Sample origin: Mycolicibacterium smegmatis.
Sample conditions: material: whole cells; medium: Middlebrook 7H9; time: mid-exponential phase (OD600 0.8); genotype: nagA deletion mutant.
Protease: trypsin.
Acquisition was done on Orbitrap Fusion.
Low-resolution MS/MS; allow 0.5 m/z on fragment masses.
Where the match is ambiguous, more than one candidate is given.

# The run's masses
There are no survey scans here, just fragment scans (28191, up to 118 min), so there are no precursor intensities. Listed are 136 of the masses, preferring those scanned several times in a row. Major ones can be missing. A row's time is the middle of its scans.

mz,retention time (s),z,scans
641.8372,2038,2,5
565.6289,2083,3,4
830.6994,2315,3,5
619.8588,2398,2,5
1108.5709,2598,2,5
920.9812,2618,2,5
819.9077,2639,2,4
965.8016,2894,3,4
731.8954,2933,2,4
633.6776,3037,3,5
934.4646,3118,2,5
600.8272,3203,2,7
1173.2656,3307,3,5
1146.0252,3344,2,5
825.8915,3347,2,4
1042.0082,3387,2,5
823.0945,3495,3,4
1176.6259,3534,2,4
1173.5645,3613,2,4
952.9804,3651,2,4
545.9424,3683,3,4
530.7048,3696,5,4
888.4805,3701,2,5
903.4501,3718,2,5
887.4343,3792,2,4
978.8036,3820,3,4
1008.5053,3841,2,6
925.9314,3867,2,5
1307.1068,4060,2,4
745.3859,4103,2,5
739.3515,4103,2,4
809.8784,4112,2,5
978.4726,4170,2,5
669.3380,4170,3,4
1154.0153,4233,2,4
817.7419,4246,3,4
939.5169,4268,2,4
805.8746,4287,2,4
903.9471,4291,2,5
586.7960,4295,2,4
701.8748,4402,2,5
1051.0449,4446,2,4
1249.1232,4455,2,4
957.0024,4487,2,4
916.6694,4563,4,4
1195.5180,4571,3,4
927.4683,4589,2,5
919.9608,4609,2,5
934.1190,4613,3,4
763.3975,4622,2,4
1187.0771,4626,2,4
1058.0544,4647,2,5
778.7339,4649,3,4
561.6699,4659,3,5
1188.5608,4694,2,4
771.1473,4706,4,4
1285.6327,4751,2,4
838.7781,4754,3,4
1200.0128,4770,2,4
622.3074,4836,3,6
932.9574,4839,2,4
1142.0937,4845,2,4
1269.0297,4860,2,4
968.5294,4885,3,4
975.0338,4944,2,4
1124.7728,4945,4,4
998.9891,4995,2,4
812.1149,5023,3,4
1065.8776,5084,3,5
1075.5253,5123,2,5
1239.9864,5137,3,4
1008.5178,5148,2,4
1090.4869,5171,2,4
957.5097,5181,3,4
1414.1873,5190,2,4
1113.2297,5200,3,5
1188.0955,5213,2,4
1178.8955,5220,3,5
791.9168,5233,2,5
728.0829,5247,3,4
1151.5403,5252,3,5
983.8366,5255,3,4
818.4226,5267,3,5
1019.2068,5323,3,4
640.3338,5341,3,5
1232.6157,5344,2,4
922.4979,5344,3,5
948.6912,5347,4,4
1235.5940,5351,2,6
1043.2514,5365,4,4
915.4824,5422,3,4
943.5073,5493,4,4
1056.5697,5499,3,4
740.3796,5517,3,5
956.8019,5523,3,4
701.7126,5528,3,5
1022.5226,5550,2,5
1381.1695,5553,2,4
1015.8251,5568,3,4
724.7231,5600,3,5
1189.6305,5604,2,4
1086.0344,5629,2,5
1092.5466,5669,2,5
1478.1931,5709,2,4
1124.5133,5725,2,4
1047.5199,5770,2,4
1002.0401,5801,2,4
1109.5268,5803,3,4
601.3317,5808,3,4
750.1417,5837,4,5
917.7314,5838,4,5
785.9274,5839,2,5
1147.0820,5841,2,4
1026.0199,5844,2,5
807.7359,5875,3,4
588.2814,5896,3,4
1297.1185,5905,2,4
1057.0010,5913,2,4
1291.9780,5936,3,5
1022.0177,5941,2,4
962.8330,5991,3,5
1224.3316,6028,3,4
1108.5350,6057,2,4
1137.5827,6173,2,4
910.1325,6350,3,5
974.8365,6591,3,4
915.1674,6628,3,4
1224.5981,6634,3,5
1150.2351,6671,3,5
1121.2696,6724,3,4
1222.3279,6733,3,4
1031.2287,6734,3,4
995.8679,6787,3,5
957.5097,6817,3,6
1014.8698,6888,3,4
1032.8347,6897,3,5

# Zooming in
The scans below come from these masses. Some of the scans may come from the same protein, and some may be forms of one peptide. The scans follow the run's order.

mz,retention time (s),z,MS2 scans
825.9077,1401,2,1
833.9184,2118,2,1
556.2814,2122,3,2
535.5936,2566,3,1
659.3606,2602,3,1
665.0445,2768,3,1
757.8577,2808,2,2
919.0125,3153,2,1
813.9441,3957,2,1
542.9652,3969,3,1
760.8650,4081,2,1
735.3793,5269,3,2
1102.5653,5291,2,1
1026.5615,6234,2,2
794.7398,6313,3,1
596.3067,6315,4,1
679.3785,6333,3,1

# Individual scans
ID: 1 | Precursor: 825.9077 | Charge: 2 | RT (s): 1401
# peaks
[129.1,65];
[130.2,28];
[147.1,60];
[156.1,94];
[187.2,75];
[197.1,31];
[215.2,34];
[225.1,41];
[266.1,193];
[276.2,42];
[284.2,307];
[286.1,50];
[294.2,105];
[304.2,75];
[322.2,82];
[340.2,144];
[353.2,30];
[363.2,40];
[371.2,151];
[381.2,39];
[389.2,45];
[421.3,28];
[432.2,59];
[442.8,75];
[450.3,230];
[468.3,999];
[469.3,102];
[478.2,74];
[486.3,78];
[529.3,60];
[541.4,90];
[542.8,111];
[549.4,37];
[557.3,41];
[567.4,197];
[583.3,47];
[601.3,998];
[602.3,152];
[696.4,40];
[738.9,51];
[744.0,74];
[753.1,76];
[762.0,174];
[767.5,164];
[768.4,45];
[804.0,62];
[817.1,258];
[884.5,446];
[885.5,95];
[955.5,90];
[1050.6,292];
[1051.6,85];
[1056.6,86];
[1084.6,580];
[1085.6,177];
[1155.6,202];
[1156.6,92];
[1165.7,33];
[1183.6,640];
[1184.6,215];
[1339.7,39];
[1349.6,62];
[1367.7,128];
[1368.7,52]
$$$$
Best candidate: TLRDDPADAEVPSHK
Assignment confidence: 99%
Source protein: Proline--tRNA ligase (proS, A0QVM0)
Fragment matches: 129.1 [y1-H2O], 147.1 [y1], 187.2 [a2], 197.1 [b2-H2O], 215.2 [b2], 266.1 [y2-H2O], 284.2 [y2], 371.2 [y3 or b3], 442.8 [b8++], 450.3 [y4-H2O], 468.3 [y4], 478.2 [b9++], 486.3 [b4], 542.8 [b10++], 549.4 [y5-H2O], 567.4 [y5], 601.3 [b5], 602.3 [b5 iso1], 696.4 [y6], 767.5 [y7], 768.4 [y7 iso1], 817.1 [parent-H2O++], 884.5 [b8], 885.5 [b8 iso1], 955.5 [b9], 1050.6 [y10], 1051.6 [y10 iso1], 1056.6 [a10], 1084.6 [b10], 1085.6 [b10 iso1], 1155.6 [a11], 1183.6 [b11], 1184.6 [b11 iso1], 1339.7 [a13], 1349.6 [b13-H2O], 1367.7 [b13], 1368.7 [b13 iso1]

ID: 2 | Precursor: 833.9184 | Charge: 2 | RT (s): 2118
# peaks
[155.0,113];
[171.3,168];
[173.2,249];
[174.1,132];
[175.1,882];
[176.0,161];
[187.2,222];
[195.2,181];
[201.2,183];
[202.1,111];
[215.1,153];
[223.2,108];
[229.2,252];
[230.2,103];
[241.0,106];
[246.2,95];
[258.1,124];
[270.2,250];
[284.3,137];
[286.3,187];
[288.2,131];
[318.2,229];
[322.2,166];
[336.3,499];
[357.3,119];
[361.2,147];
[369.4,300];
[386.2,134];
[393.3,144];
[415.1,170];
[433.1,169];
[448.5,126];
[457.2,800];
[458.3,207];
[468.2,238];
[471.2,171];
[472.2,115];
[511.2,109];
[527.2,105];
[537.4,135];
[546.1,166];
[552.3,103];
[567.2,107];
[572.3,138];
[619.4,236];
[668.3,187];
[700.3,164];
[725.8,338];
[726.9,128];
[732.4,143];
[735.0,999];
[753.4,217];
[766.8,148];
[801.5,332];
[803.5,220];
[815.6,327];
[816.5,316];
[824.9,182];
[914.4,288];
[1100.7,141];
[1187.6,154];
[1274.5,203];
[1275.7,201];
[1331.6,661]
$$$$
Best candidate: VVHGSSWITGADAPNR
Assignment confidence: 99%
Source protein: Proline--tRNA ligase (proS, A0QVM0)
Fragment matches: 171.3 [a2], 175.1 [y1], 318.2 [b3-H2O], 336.3 [b3], 386.2 [y3], 393.3 [b4], 457.2 [y4], 458.3 [y4 iso1], 567.2 [b6], 572.3 [y5], 700.3 [y7], 725.8 [y14-H2O++], 735.0 [y14++], 753.4 [b7], 801.5 [y8], 824.9 [parent-H2O++], 914.4 [y9], 1100.7 [y10], 1187.6 [y11], 1274.5 [y12], 1275.7 [y12 iso1], 1331.6 [y13]

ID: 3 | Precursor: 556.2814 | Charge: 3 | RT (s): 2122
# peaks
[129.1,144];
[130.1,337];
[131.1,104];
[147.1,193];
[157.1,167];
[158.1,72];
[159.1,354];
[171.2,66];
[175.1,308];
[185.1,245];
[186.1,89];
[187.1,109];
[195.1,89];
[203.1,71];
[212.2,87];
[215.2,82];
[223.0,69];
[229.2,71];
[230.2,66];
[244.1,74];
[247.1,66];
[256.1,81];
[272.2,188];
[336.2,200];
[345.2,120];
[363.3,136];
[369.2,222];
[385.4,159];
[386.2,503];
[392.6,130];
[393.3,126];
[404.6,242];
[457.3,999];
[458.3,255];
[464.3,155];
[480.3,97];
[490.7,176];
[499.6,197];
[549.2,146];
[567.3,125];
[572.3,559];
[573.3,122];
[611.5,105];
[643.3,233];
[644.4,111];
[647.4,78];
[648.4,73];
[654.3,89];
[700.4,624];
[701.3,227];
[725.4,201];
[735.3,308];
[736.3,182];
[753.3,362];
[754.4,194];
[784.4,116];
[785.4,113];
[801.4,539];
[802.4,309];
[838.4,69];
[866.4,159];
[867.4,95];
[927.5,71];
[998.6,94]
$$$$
The same neutral mass as scan 2, at another charge and at about the same time. Recurring here: scan 2's b6, b7, y1, y3, y4, y5, y7 and y8.
Best candidate: VVHGSSWITGADAPNR
Assignment confidence: 99%
Source protein: Proline--tRNA ligase (proS, A0QVM0)
Fragment matches: 159.1 [Imm-W], 171.2 [a2], 175.1 [y1], 229.2 [y4++], 336.2 [b3], 369.2 [y3-NH3], 386.2 [y3], 393.3 [b4], 457.3 [y4], 458.3 [y4 iso1], 480.3 [b5], 549.2 [b6-H2O], 567.3 [b6], 572.3 [y5], 573.3 [y5 iso1], 643.3 [y6], 644.4 [y6 iso1], 700.4 [y7], 701.3 [y7 iso1], 725.4 [a7], 735.3 [y14++ or b7-H2O], 753.3 [b7], 754.4 [b7 iso1], 784.4 [y15++ or y8-NH3], 801.4 [y8], 802.4 [y8 iso1], 838.4 [a8], 866.4 [b8], 867.4 [b8 iso1]

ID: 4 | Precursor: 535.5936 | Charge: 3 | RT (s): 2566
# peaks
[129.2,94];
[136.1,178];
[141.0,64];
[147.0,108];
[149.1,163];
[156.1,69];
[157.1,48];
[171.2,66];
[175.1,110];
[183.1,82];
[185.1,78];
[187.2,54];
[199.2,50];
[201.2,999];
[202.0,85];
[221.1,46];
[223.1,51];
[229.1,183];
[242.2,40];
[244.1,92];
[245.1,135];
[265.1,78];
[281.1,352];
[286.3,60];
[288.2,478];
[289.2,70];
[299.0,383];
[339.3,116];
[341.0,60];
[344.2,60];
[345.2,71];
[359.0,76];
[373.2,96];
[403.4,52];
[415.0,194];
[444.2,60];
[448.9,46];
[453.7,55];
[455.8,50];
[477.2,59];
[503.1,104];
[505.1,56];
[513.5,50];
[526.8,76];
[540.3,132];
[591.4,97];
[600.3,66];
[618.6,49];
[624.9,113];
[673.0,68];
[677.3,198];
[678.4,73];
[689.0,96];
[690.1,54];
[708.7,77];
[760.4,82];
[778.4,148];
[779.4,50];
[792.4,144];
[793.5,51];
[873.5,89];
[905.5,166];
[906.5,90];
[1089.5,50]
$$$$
Best candidate: DLGADEVIDHHDLR
Assignment confidence: 99%
Source protein: Zinc-type alcohol dehydrogenase-like protein (MSMEG_5164, A0R2M2)
Fragment matches: 175.1 [y1], 201.2 [a2], 229.1 [b2], 286.3 [b3], 288.2 [y2], 339.3 [y5++], 455.8 [b9-H2O++], 503.1 [y8++], 540.3 [y4], 624.9 [y10++], 677.3 [y5], 678.4 [y5 iso1], 689.0 [y12++], 792.4 [y6], 793.5 [y6 iso1], 905.5 [y7], 906.5 [y7 iso1]

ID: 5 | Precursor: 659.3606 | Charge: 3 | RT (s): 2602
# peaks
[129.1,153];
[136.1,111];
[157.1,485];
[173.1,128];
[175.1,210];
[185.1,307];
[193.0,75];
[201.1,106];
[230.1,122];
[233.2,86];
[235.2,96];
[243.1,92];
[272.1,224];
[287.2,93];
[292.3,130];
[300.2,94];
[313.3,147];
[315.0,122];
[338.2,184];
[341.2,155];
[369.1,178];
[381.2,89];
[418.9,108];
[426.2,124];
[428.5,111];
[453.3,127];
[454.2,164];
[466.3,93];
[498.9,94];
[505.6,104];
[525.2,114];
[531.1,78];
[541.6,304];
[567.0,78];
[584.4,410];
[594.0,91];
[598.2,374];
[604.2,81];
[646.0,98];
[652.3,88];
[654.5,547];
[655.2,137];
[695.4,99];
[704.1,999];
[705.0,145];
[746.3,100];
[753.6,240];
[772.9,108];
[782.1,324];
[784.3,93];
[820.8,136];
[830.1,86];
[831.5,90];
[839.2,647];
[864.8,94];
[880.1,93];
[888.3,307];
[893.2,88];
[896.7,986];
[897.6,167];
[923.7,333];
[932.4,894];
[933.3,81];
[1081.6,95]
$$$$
Best candidate: LADNGVVLIASSHDVGRPR
Assignment confidence: 99%
Source protein: Clavaldehyde dehydrogenase (MSMEG_4742, A0R1G3)
Fragment matches: 157.1 [a2 or y1-H2O], 175.1 [y1], 185.1 [b2], 243.1 [y4++], 272.1 [y2], 300.2 [b3], 418.9 [y7++], 505.6 [y9++], 541.6 [y10++], 584.4 [y5], 598.2 [y11++ or y17+++], 652.3 [b7-NH3], 654.5 [y12++], 704.1 [y13++], 746.3 [b15++], 753.6 [y14++], 782.1 [y15++], 839.2 [y16++], 896.7 [y17++], 932.4 [y18++], 1081.6 [y10]

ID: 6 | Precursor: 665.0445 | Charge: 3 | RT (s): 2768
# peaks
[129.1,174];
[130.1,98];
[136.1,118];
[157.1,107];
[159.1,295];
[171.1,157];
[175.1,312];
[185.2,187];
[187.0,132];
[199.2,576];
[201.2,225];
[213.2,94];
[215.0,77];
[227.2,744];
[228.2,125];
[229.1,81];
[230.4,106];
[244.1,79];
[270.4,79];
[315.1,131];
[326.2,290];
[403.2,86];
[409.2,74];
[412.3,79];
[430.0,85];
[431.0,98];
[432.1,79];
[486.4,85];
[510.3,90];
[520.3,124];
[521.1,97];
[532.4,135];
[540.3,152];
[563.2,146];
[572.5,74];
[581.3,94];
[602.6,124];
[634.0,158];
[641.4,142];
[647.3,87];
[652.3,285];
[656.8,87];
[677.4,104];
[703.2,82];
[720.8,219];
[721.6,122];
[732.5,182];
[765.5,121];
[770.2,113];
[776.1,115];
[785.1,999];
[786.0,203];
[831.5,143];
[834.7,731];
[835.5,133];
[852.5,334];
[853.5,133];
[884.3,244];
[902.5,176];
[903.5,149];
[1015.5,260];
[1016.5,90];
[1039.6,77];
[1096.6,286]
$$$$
Best candidate: LLVVGASSGIGHAVAESAAKR
Assignment confidence: 99%
Source protein: Clavaldehyde dehydrogenase (MSMEG_4742, A0R1G3)
Fragment matches: 175.1 [y1], 199.2 [a2], 227.2 [b2], 326.2 [b3], 520.3 [y10++], 532.4 [y5], 634.0 [y13++], 677.4 [y14++], 720.8 [y15++], 732.5 [y7], 785.1 [y17++], 831.5 [y8], 834.7 [y18++], 884.3 [y19++], 902.5 [y9], 1039.6 [y10], 1096.6 [y11]

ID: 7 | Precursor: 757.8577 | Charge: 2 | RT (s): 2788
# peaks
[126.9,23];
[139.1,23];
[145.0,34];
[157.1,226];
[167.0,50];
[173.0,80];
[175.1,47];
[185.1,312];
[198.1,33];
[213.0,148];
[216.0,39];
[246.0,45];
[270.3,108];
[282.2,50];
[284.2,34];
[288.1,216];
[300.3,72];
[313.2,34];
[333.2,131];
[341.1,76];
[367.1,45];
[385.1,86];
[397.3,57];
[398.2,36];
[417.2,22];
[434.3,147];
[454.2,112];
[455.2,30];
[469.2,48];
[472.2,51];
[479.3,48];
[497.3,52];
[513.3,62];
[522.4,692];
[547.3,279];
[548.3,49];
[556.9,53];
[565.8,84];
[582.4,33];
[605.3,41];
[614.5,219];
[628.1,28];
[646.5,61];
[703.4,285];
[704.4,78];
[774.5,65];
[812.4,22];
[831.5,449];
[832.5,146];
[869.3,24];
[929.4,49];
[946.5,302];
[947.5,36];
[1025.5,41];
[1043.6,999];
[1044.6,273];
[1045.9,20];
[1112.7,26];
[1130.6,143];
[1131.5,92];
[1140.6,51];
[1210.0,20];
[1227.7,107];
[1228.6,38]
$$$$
Best candidate: DGDPSPDGAGVLTSAR
Assignment confidence: 99%
Source protein: Proline--tRNA ligase (proS, A0QVM0)
Fragment matches: 145.0 [a2], 157.1 [y1-H2O], 173.0 [b2], 175.1 [y1], 246.0 [y2], 288.1 [b3], 333.2 [y3], 367.1 [b4-H2O], 385.1 [b4], 417.2 [y4-NH3], 434.3 [y4], 454.2 [b5-H2O], 472.2 [b5], 522.4 [y11++], 547.3 [y5], 548.3 [y5 iso1], 565.8 [y12++], 614.5 [y13++], 646.5 [y6], 703.4 [y7], 704.4 [y7 iso1], 774.5 [y8], 812.4 [b9], 831.5 [y9], 832.5 [y9 iso1], 869.3 [b10], 929.4 [y10-NH3], 946.5 [y10], 947.5 [y10 iso1], 1025.5 [y11-H2O], 1043.6 [y11], 1044.6 [y11 iso1], 1112.7 [y12-H2O], 1130.6 [y12], 1131.5 [y12 iso1], 1227.7 [y13], 1228.6 [y13 iso1]

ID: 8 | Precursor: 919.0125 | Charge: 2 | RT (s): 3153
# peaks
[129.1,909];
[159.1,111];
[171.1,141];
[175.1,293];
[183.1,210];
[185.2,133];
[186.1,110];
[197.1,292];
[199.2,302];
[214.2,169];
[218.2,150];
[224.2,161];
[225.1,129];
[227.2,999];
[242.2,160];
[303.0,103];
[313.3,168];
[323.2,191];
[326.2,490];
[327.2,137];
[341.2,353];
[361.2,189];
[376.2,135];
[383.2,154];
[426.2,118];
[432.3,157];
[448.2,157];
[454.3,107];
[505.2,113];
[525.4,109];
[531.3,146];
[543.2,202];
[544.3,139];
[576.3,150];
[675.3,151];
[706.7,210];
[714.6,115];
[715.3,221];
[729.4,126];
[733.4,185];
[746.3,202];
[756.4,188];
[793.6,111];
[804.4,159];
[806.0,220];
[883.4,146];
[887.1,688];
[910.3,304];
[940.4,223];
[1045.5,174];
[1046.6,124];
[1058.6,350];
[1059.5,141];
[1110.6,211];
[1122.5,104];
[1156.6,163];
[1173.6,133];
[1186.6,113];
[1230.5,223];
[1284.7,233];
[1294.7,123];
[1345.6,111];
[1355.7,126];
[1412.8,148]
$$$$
Against scan 6, the neutral mass is about 156.10 Da lighter. Recurring here: scan 6's b2 and b3. Shifted by that mass: that scan's y5 to 376.2 (y4 here), y7 to 576.3 (y6 here), y8 to 675.3 (y7 here), y9 to 746.3 (y8 here), y10 to 883.4 (y9 here).
Best candidate: LLVVGASSGIGHAVAESAAK
Assignment confidence: 99%
Source protein: Clavaldehyde dehydrogenase (MSMEG_4742, A0R1G3)
Fragment matches: 129.1 [y1-H2O], 199.2 [a2], 218.2 [y2], 227.2 [b2], 326.2 [b3], 376.2 [y4], 454.3 [a5], 505.2 [y5], 525.4 [a6], 576.3 [y6], 675.3 [y7], 729.4 [y8-NH3], 746.3 [y8], 756.4 [y17++ or a9], 806.0 [y18++], 883.4 [y9], 910.3 [parent-H2O++], 940.4 [y10], 1110.6 [y12], 1284.7 [y14], 1355.7 [y15], 1412.8 [y16]

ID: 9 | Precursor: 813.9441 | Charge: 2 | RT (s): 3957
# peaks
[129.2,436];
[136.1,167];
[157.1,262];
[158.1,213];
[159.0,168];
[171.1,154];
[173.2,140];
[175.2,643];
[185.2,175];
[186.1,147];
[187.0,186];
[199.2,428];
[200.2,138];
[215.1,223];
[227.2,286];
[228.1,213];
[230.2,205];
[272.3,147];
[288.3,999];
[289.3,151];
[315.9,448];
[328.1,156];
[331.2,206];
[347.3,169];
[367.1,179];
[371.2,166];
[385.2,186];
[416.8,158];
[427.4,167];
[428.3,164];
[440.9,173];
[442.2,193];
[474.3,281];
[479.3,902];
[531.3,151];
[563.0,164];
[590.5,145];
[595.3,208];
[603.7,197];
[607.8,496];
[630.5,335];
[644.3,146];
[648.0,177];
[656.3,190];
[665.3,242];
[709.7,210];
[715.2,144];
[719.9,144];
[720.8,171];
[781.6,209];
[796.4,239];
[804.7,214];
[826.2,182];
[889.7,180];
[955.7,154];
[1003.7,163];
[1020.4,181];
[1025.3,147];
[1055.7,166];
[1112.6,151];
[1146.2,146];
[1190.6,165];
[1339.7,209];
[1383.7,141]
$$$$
Best candidate: LLADAADLVDRGELR
Assignment confidence: 99%
Source protein: Zinc-type alcohol dehydrogenase-like protein (MSMEG_5164, A0R2M2)
Fragment matches: 157.1 [y1-H2O], 175.2 [y1], 199.2 [a2], 227.2 [b2], 288.3 [y2], 474.3 [y4], 479.3 [y8++], 607.8 [y11++], 630.5 [y5], 665.3 [y12++], 1339.7 [b13], 1383.7 [y13-NH3]

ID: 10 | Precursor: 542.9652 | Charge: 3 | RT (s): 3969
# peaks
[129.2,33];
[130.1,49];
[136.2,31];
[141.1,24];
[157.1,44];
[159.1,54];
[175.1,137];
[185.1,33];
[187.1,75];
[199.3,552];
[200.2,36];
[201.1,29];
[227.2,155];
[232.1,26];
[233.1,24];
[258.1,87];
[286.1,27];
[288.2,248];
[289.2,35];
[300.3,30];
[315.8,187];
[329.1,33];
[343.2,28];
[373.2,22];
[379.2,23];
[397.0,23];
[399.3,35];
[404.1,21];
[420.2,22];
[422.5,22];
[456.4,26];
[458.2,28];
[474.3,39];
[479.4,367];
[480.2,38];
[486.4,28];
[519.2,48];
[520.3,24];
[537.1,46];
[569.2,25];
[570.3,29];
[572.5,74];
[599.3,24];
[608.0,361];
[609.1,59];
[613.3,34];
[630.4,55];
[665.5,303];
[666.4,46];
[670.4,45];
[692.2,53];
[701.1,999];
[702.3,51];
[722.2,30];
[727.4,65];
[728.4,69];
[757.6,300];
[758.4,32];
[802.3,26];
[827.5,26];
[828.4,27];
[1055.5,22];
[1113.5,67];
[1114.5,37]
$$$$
Same neutral mass as scan 9, in a different charge state and at about the same time. Shared peaks include that scan's b2, y1, y2, y4, y5, y8++, y11++ and y12++.
Best candidate: LLADAADLVDRGELR
Assignment confidence: 99%
Source protein: Zinc-type alcohol dehydrogenase-like protein (MSMEG_5164, A0R2M2)
Fragment matches: 175.1 [y1], 199.3 [a2], 227.2 [b2], 288.2 [y2], 315.8 [y5++], 399.3 [y3-H2O], 474.3 [y4], 479.4 [y8++], 572.5 [y10++], 608.0 [y11++], 630.4 [y5], 665.5 [y12++], 701.1 [y13++], 728.4 [y6-NH3], 757.6 [y14++]

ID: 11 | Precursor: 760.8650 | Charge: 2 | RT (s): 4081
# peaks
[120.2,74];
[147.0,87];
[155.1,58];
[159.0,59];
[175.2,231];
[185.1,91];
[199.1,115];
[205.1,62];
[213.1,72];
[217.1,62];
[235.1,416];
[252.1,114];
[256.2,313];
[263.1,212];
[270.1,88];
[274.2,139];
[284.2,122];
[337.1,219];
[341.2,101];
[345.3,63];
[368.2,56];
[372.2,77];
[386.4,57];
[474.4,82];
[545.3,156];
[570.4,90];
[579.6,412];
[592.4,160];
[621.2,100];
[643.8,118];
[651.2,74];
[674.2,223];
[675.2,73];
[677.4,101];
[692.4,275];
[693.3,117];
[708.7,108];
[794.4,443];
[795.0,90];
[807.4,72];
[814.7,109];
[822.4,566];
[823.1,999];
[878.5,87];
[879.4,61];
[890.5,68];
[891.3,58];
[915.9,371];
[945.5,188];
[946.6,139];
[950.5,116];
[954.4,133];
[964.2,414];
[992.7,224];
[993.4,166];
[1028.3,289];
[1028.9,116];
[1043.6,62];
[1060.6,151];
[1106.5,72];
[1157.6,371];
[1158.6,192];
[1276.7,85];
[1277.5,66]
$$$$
Best candidate: DFTPDGTIEAAEVR
Assignment confidence: 99%
Source protein: Proline--tRNA ligase (proS, A0QVM0)
Fragment matches: 120.2 [Imm-F], 175.2 [y1], 235.1 [a2], 256.2 [y2-H2O], 263.1 [b2], 274.2 [y2], 474.4 [y4], 545.3 [y5], 570.4 [y11-H2O++], 579.6 [y11++], 674.2 [y6], 675.2 [y6 iso1], 945.5 [y9], 946.6 [y9 iso1], 1060.6 [y10], 1157.6 [y11], 1158.6 [y11 iso1]

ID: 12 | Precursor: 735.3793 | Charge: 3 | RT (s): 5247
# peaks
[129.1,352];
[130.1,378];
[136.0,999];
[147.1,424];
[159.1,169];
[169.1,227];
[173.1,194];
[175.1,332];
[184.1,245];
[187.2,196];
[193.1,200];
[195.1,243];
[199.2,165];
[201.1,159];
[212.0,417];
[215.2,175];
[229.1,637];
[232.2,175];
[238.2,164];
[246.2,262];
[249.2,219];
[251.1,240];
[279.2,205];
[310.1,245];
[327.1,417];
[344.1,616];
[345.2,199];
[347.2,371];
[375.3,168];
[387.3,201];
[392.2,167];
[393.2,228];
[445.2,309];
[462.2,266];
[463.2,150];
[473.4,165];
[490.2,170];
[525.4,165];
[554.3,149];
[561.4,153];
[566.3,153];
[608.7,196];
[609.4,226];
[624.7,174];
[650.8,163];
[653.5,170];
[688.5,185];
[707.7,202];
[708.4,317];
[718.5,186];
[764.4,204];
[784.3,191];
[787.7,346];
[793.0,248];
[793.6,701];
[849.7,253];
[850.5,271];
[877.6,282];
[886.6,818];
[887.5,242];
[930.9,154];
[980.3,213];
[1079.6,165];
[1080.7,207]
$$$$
Best candidate: NNDYLLGPTHEELFTLTVK
Assignment confidence: 99%
Source protein: Proline--tRNA ligase (proS, A0QVM0)
Fragment matches: 129.1 [y1-H2O], 130.1 [y1-NH3], 136.0 [Imm-Y], 147.1 [y1], 201.1 [a2], 212.0 [b2-NH3], 229.1 [b2], 246.2 [y2], 327.1 [b3-NH3], 344.1 [b3], 347.2 [y3], 554.3 [b10-H2O++], 561.4 [y5], 608.7 [y10++], 708.4 [y6], 793.0 [y14++], 849.7 [y15++], 930.9 [y16++], 980.3 [b17++ or y17-NH3++], 1079.6 [y9]

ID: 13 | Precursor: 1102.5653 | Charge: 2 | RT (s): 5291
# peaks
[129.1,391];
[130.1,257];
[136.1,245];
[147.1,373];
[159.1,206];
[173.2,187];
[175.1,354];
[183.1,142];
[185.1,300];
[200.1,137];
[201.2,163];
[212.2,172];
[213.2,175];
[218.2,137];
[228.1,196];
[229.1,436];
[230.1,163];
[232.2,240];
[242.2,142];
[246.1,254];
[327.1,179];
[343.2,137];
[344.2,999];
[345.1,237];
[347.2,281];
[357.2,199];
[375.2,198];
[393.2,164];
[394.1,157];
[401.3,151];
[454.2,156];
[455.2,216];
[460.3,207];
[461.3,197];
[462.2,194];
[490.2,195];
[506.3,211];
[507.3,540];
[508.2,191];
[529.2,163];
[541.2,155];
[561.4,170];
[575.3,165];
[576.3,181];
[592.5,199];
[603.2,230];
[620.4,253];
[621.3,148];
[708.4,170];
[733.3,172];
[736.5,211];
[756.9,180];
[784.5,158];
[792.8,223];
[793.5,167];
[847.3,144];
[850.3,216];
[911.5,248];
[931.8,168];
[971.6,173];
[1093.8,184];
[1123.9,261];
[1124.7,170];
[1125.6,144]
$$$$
Same neutral mass as scan 12, in a different charge state. Recurring here: that scan's b2, b3, y1, y2, y3, y5 and y6.
Best candidate: NNDYLLGPTHEELFTLTVK
Assignment confidence: 99%
Source protein: Proline--tRNA ligase (proS, A0QVM0)
Fragment matches: 129.1 [y1-H2O], 136.1 [Imm-Y], 147.1 [y1], 201.2 [a2], 212.2 [b2-NH3], 229.1 [b2], 246.1 [y2], 327.1 [b3-NH3], 344.2 [b3], 347.2 [y3], 460.3 [y4], 490.2 [b4-NH3], 507.3 [b4], 508.2 [b4 iso1], 561.4 [y5], 603.2 [b5-NH3], 620.4 [b5], 708.4 [y6], 733.3 [b6], 736.5 [y13++], 1093.8 [parent-H2O++]

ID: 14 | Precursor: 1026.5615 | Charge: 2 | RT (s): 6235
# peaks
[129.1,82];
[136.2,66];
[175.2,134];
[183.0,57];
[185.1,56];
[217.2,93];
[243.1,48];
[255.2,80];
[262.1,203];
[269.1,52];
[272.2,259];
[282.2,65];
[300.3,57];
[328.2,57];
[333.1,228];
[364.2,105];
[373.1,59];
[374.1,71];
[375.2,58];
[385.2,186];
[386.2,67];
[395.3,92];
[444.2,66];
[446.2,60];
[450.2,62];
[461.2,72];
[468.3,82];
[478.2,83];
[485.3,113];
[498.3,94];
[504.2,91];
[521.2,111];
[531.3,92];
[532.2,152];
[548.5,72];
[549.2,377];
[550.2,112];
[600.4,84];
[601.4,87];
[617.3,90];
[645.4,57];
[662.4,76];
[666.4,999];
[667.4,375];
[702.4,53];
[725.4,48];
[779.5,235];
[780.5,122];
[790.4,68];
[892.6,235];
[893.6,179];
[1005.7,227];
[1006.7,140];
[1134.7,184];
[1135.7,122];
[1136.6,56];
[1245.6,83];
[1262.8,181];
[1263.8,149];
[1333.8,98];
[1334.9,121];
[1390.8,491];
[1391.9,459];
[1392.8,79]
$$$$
Best candidate: SEM(+15.99)NAIGAQEILLPALLPR
Assignment confidence: 99%
Source protein: Proline--tRNA ligase (proS, A0QVM0)
Fragment matches: 175.2 [y1], 217.2 [b2], 255.2 [y2-NH3], 272.2 [y2], 364.2 [b3], 385.2 [y3], 386.2 [y3 iso1], 450.2 [a4], 461.2 [b4-NH3], 478.2 [b4], 498.3 [y4], 521.2 [a5], 531.3 [b5-H2O], 532.2 [b5-NH3], 549.2 [b5], 550.2 [b5 iso1], 645.4 [b6-NH3], 662.4 [b6], 666.4 [y6], 667.4 [y6 iso1], 702.4 [b7-NH3], 779.5 [y7], 780.5 [y7 iso1], 790.4 [b8], 892.6 [y8], 1005.7 [y9], 1006.7 [y9 iso1], 1134.7 [y10], 1135.7 [y10 iso1], 1245.6 [a12], 1262.8 [y11], 1263.8 [y11 iso1], 1333.8 [y12], 1390.8 [y13], 1391.9 [y13 iso1]

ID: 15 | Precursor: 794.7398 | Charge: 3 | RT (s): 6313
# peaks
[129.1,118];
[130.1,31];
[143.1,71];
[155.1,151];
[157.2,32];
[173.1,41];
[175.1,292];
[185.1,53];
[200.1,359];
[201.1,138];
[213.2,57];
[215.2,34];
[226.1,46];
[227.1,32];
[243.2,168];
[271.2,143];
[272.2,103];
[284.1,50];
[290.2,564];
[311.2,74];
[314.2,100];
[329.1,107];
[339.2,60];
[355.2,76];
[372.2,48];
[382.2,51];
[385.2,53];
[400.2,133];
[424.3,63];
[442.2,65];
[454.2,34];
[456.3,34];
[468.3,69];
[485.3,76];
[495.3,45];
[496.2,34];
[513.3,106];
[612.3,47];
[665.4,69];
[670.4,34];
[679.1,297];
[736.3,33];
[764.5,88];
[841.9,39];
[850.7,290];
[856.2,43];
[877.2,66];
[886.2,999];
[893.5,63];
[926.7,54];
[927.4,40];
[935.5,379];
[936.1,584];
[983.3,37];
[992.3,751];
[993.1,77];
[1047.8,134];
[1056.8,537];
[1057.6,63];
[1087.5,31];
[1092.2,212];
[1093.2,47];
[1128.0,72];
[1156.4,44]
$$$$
Best candidate: AGAAELVADLDRLGHEVLFDDR
Assignment confidence: 99%
Source protein: Proline--tRNA ligase (proS, A0QVM0)
Fragment matches: 129.1 [b2], 157.2 [y1-H2O], 175.1 [y1], 200.1 [b3], 243.2 [a4], 271.2 [b4], 290.2 [y2], 372.2 [a5], 382.2 [b5-H2O], 400.2 [b5], 495.3 [b6-H2O], 513.3 [b6], 612.3 [b7], 679.1 [y11++], 764.5 [y6], 850.7 [y14++ or b17-H2O++], 886.2 [y15++], 935.5 [y16++], 992.3 [y17++], 1056.8 [y18++], 1087.5 [y9], 1092.2 [y19++], 1156.4 [y21++]

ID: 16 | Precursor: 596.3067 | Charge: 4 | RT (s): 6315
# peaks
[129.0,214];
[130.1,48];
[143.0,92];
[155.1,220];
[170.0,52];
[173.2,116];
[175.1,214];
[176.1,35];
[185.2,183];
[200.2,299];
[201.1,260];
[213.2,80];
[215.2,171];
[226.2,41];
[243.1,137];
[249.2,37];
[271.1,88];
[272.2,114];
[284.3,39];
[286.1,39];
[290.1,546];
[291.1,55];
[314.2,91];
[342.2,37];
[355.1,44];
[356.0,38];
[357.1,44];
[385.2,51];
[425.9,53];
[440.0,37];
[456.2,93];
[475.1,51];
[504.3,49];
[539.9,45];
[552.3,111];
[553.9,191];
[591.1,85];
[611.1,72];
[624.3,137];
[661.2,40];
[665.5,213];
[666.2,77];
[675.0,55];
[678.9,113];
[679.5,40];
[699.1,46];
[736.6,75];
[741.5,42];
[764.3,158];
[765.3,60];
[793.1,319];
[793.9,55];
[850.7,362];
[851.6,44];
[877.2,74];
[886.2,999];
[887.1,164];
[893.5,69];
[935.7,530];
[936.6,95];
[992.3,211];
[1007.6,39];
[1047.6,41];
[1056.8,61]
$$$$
The same neutral mass as scan 15, at another charge and at about the same time. Shared peaks include scan 15's b4, y1, y2, y6, y11++, y15++, y16++ and y17++.
Best candidate: AGAAELVADLDRLGHEVLFDDR
Assignment confidence: 99%
Source protein: Proline--tRNA ligase (proS, A0QVM0)
Fragment matches: 129.0 [b2], 175.1 [y1], 200.2 [b3], 243.1 [a4], 271.1 [b4], 272.2 [y2-H2O], 290.1 [y2], 456.2 [b10++], 552.3 [y4], 624.3 [y16+++], 665.5 [y5 or b8-H2O], 678.9 [y11++], 764.3 [y6], 765.3 [y6 iso1], 793.1 [y13++], 850.7 [y14++], 886.2 [y15++], 935.7 [y16++], 992.3 [y17++]

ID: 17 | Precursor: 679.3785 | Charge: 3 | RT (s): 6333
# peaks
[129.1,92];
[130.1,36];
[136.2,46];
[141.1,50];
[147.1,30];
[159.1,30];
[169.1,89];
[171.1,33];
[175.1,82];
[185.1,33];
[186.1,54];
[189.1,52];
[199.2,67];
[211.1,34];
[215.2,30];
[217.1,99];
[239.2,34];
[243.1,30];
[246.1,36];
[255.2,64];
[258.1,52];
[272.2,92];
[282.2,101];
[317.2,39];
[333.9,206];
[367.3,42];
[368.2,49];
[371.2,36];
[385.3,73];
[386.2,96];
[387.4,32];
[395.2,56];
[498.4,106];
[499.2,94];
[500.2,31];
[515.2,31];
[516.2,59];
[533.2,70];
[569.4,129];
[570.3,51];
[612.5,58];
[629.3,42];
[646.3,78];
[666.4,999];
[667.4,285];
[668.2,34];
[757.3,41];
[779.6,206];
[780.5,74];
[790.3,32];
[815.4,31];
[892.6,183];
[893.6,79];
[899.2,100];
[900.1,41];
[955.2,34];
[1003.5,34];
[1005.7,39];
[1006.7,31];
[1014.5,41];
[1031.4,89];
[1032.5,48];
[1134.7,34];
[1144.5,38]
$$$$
Relative to scan 14, the neutral mass is about 15.99 Da lighter. The peaks in common include that scan's y2, y3, y4, y6, y7, y8, y9 and y10. Moved by the same mass: scan 14's b5 to 533.2, b6 to 646.3.
Best candidate: SEMNAIGAQEILLPALLPR
Assignment confidence: 99%
Source protein: Proline--tRNA ligase (proS, A0QVM0)
Fragment matches: 175.1 [y1], 189.1 [a2], 217.1 [b2], 255.2 [y2-NH3], 272.2 [y2], 333.9 [y6++], 367.3 [y3-H2O], 368.2 [y3-NH3], 385.3 [y3], 498.4 [y4], 515.2 [b5-H2O], 533.2 [b5], 569.4 [y5], 570.3 [y5 iso1], 646.3 [b6], 666.4 [y6], 757.3 [b8-NH3], 779.6 [y7], 780.5 [y7 iso1], 892.6 [y8], 893.6 [y8 iso1], 1005.7 [y9], 1006.7 [y9 iso1], 1014.5 [b10-NH3], 1031.4 [b10], 1032.5 [b10 iso1], 1134.7 [y10], 1144.5 [b11]

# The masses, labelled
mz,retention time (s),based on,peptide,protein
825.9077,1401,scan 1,TLRDDPADAEVPSHK,proS
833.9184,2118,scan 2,VVHGSSWITGADAPNR,proS
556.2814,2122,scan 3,VVHGSSWITGADAPNR,proS
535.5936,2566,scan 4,DLGADEVIDHHDLR,Zinc-type alcohol dehydrogenase-like protein (A0R2M2)
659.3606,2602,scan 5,LADNGVVLIASSHDVGRPR,Clavaldehyde dehydrogenase (A0R1G3)
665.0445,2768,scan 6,LLVVGASSGIGHAVAESAAKR,Clavaldehyde dehydrogenase (A0R1G3)
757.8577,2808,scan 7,DGDPSPDGAGVLTSAR,proS
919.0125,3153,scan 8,LLVVGASSGIGHAVAESAAK,Clavaldehyde dehydrogenase (A0R1G3)
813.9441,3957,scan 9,LLADAADLVDRGELR,Zinc-type alcohol dehydrogenase-like protein (A0R2M2)
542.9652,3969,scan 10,LLADAADLVDRGELR,Zinc-type alcohol dehydrogenase-like protein (A0R2M2)
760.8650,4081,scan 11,DFTPDGTIEAAEVR,proS
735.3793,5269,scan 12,NNDYLLGPTHEELFTLTVK,proS
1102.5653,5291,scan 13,NNDYLLGPTHEELFTLTVK,proS
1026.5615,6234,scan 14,SEM(+15.99)NAIGAQEILLPALLPR,proS
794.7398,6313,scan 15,AGAAELVADLDRLGHEVLFDDR,proS
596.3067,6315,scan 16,AGAAELVADLDRLGHEVLFDDR,proS
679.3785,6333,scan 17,SEMNAIGAQEILLPALLPR,proS

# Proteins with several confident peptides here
- Scans 1, 2, 3, 7, 11, 12, 13, 14, 15, 16 and 17: 7 peptides of Proline--tRNA ligase (proS, A0QVM0). These scans cover residues 12-26, 61-79, 103-121, 369-384, 394-423 and 505-526 of its 585 residues.
- Scans 4, 9 and 10: 2 peptides of Zinc-type alcohol dehydrogenase-like protein (MSMEG_5164, A0R2M2). These scans cover residues 192-205 and 283-297 of its 332 residues.
- Scans 5, 6 and 8: 3 peptides of Clavaldehyde dehydrogenase (MSMEG_4742, A0R1G3). These scans cover residues 13-33 and 128-146 of its 258 residues.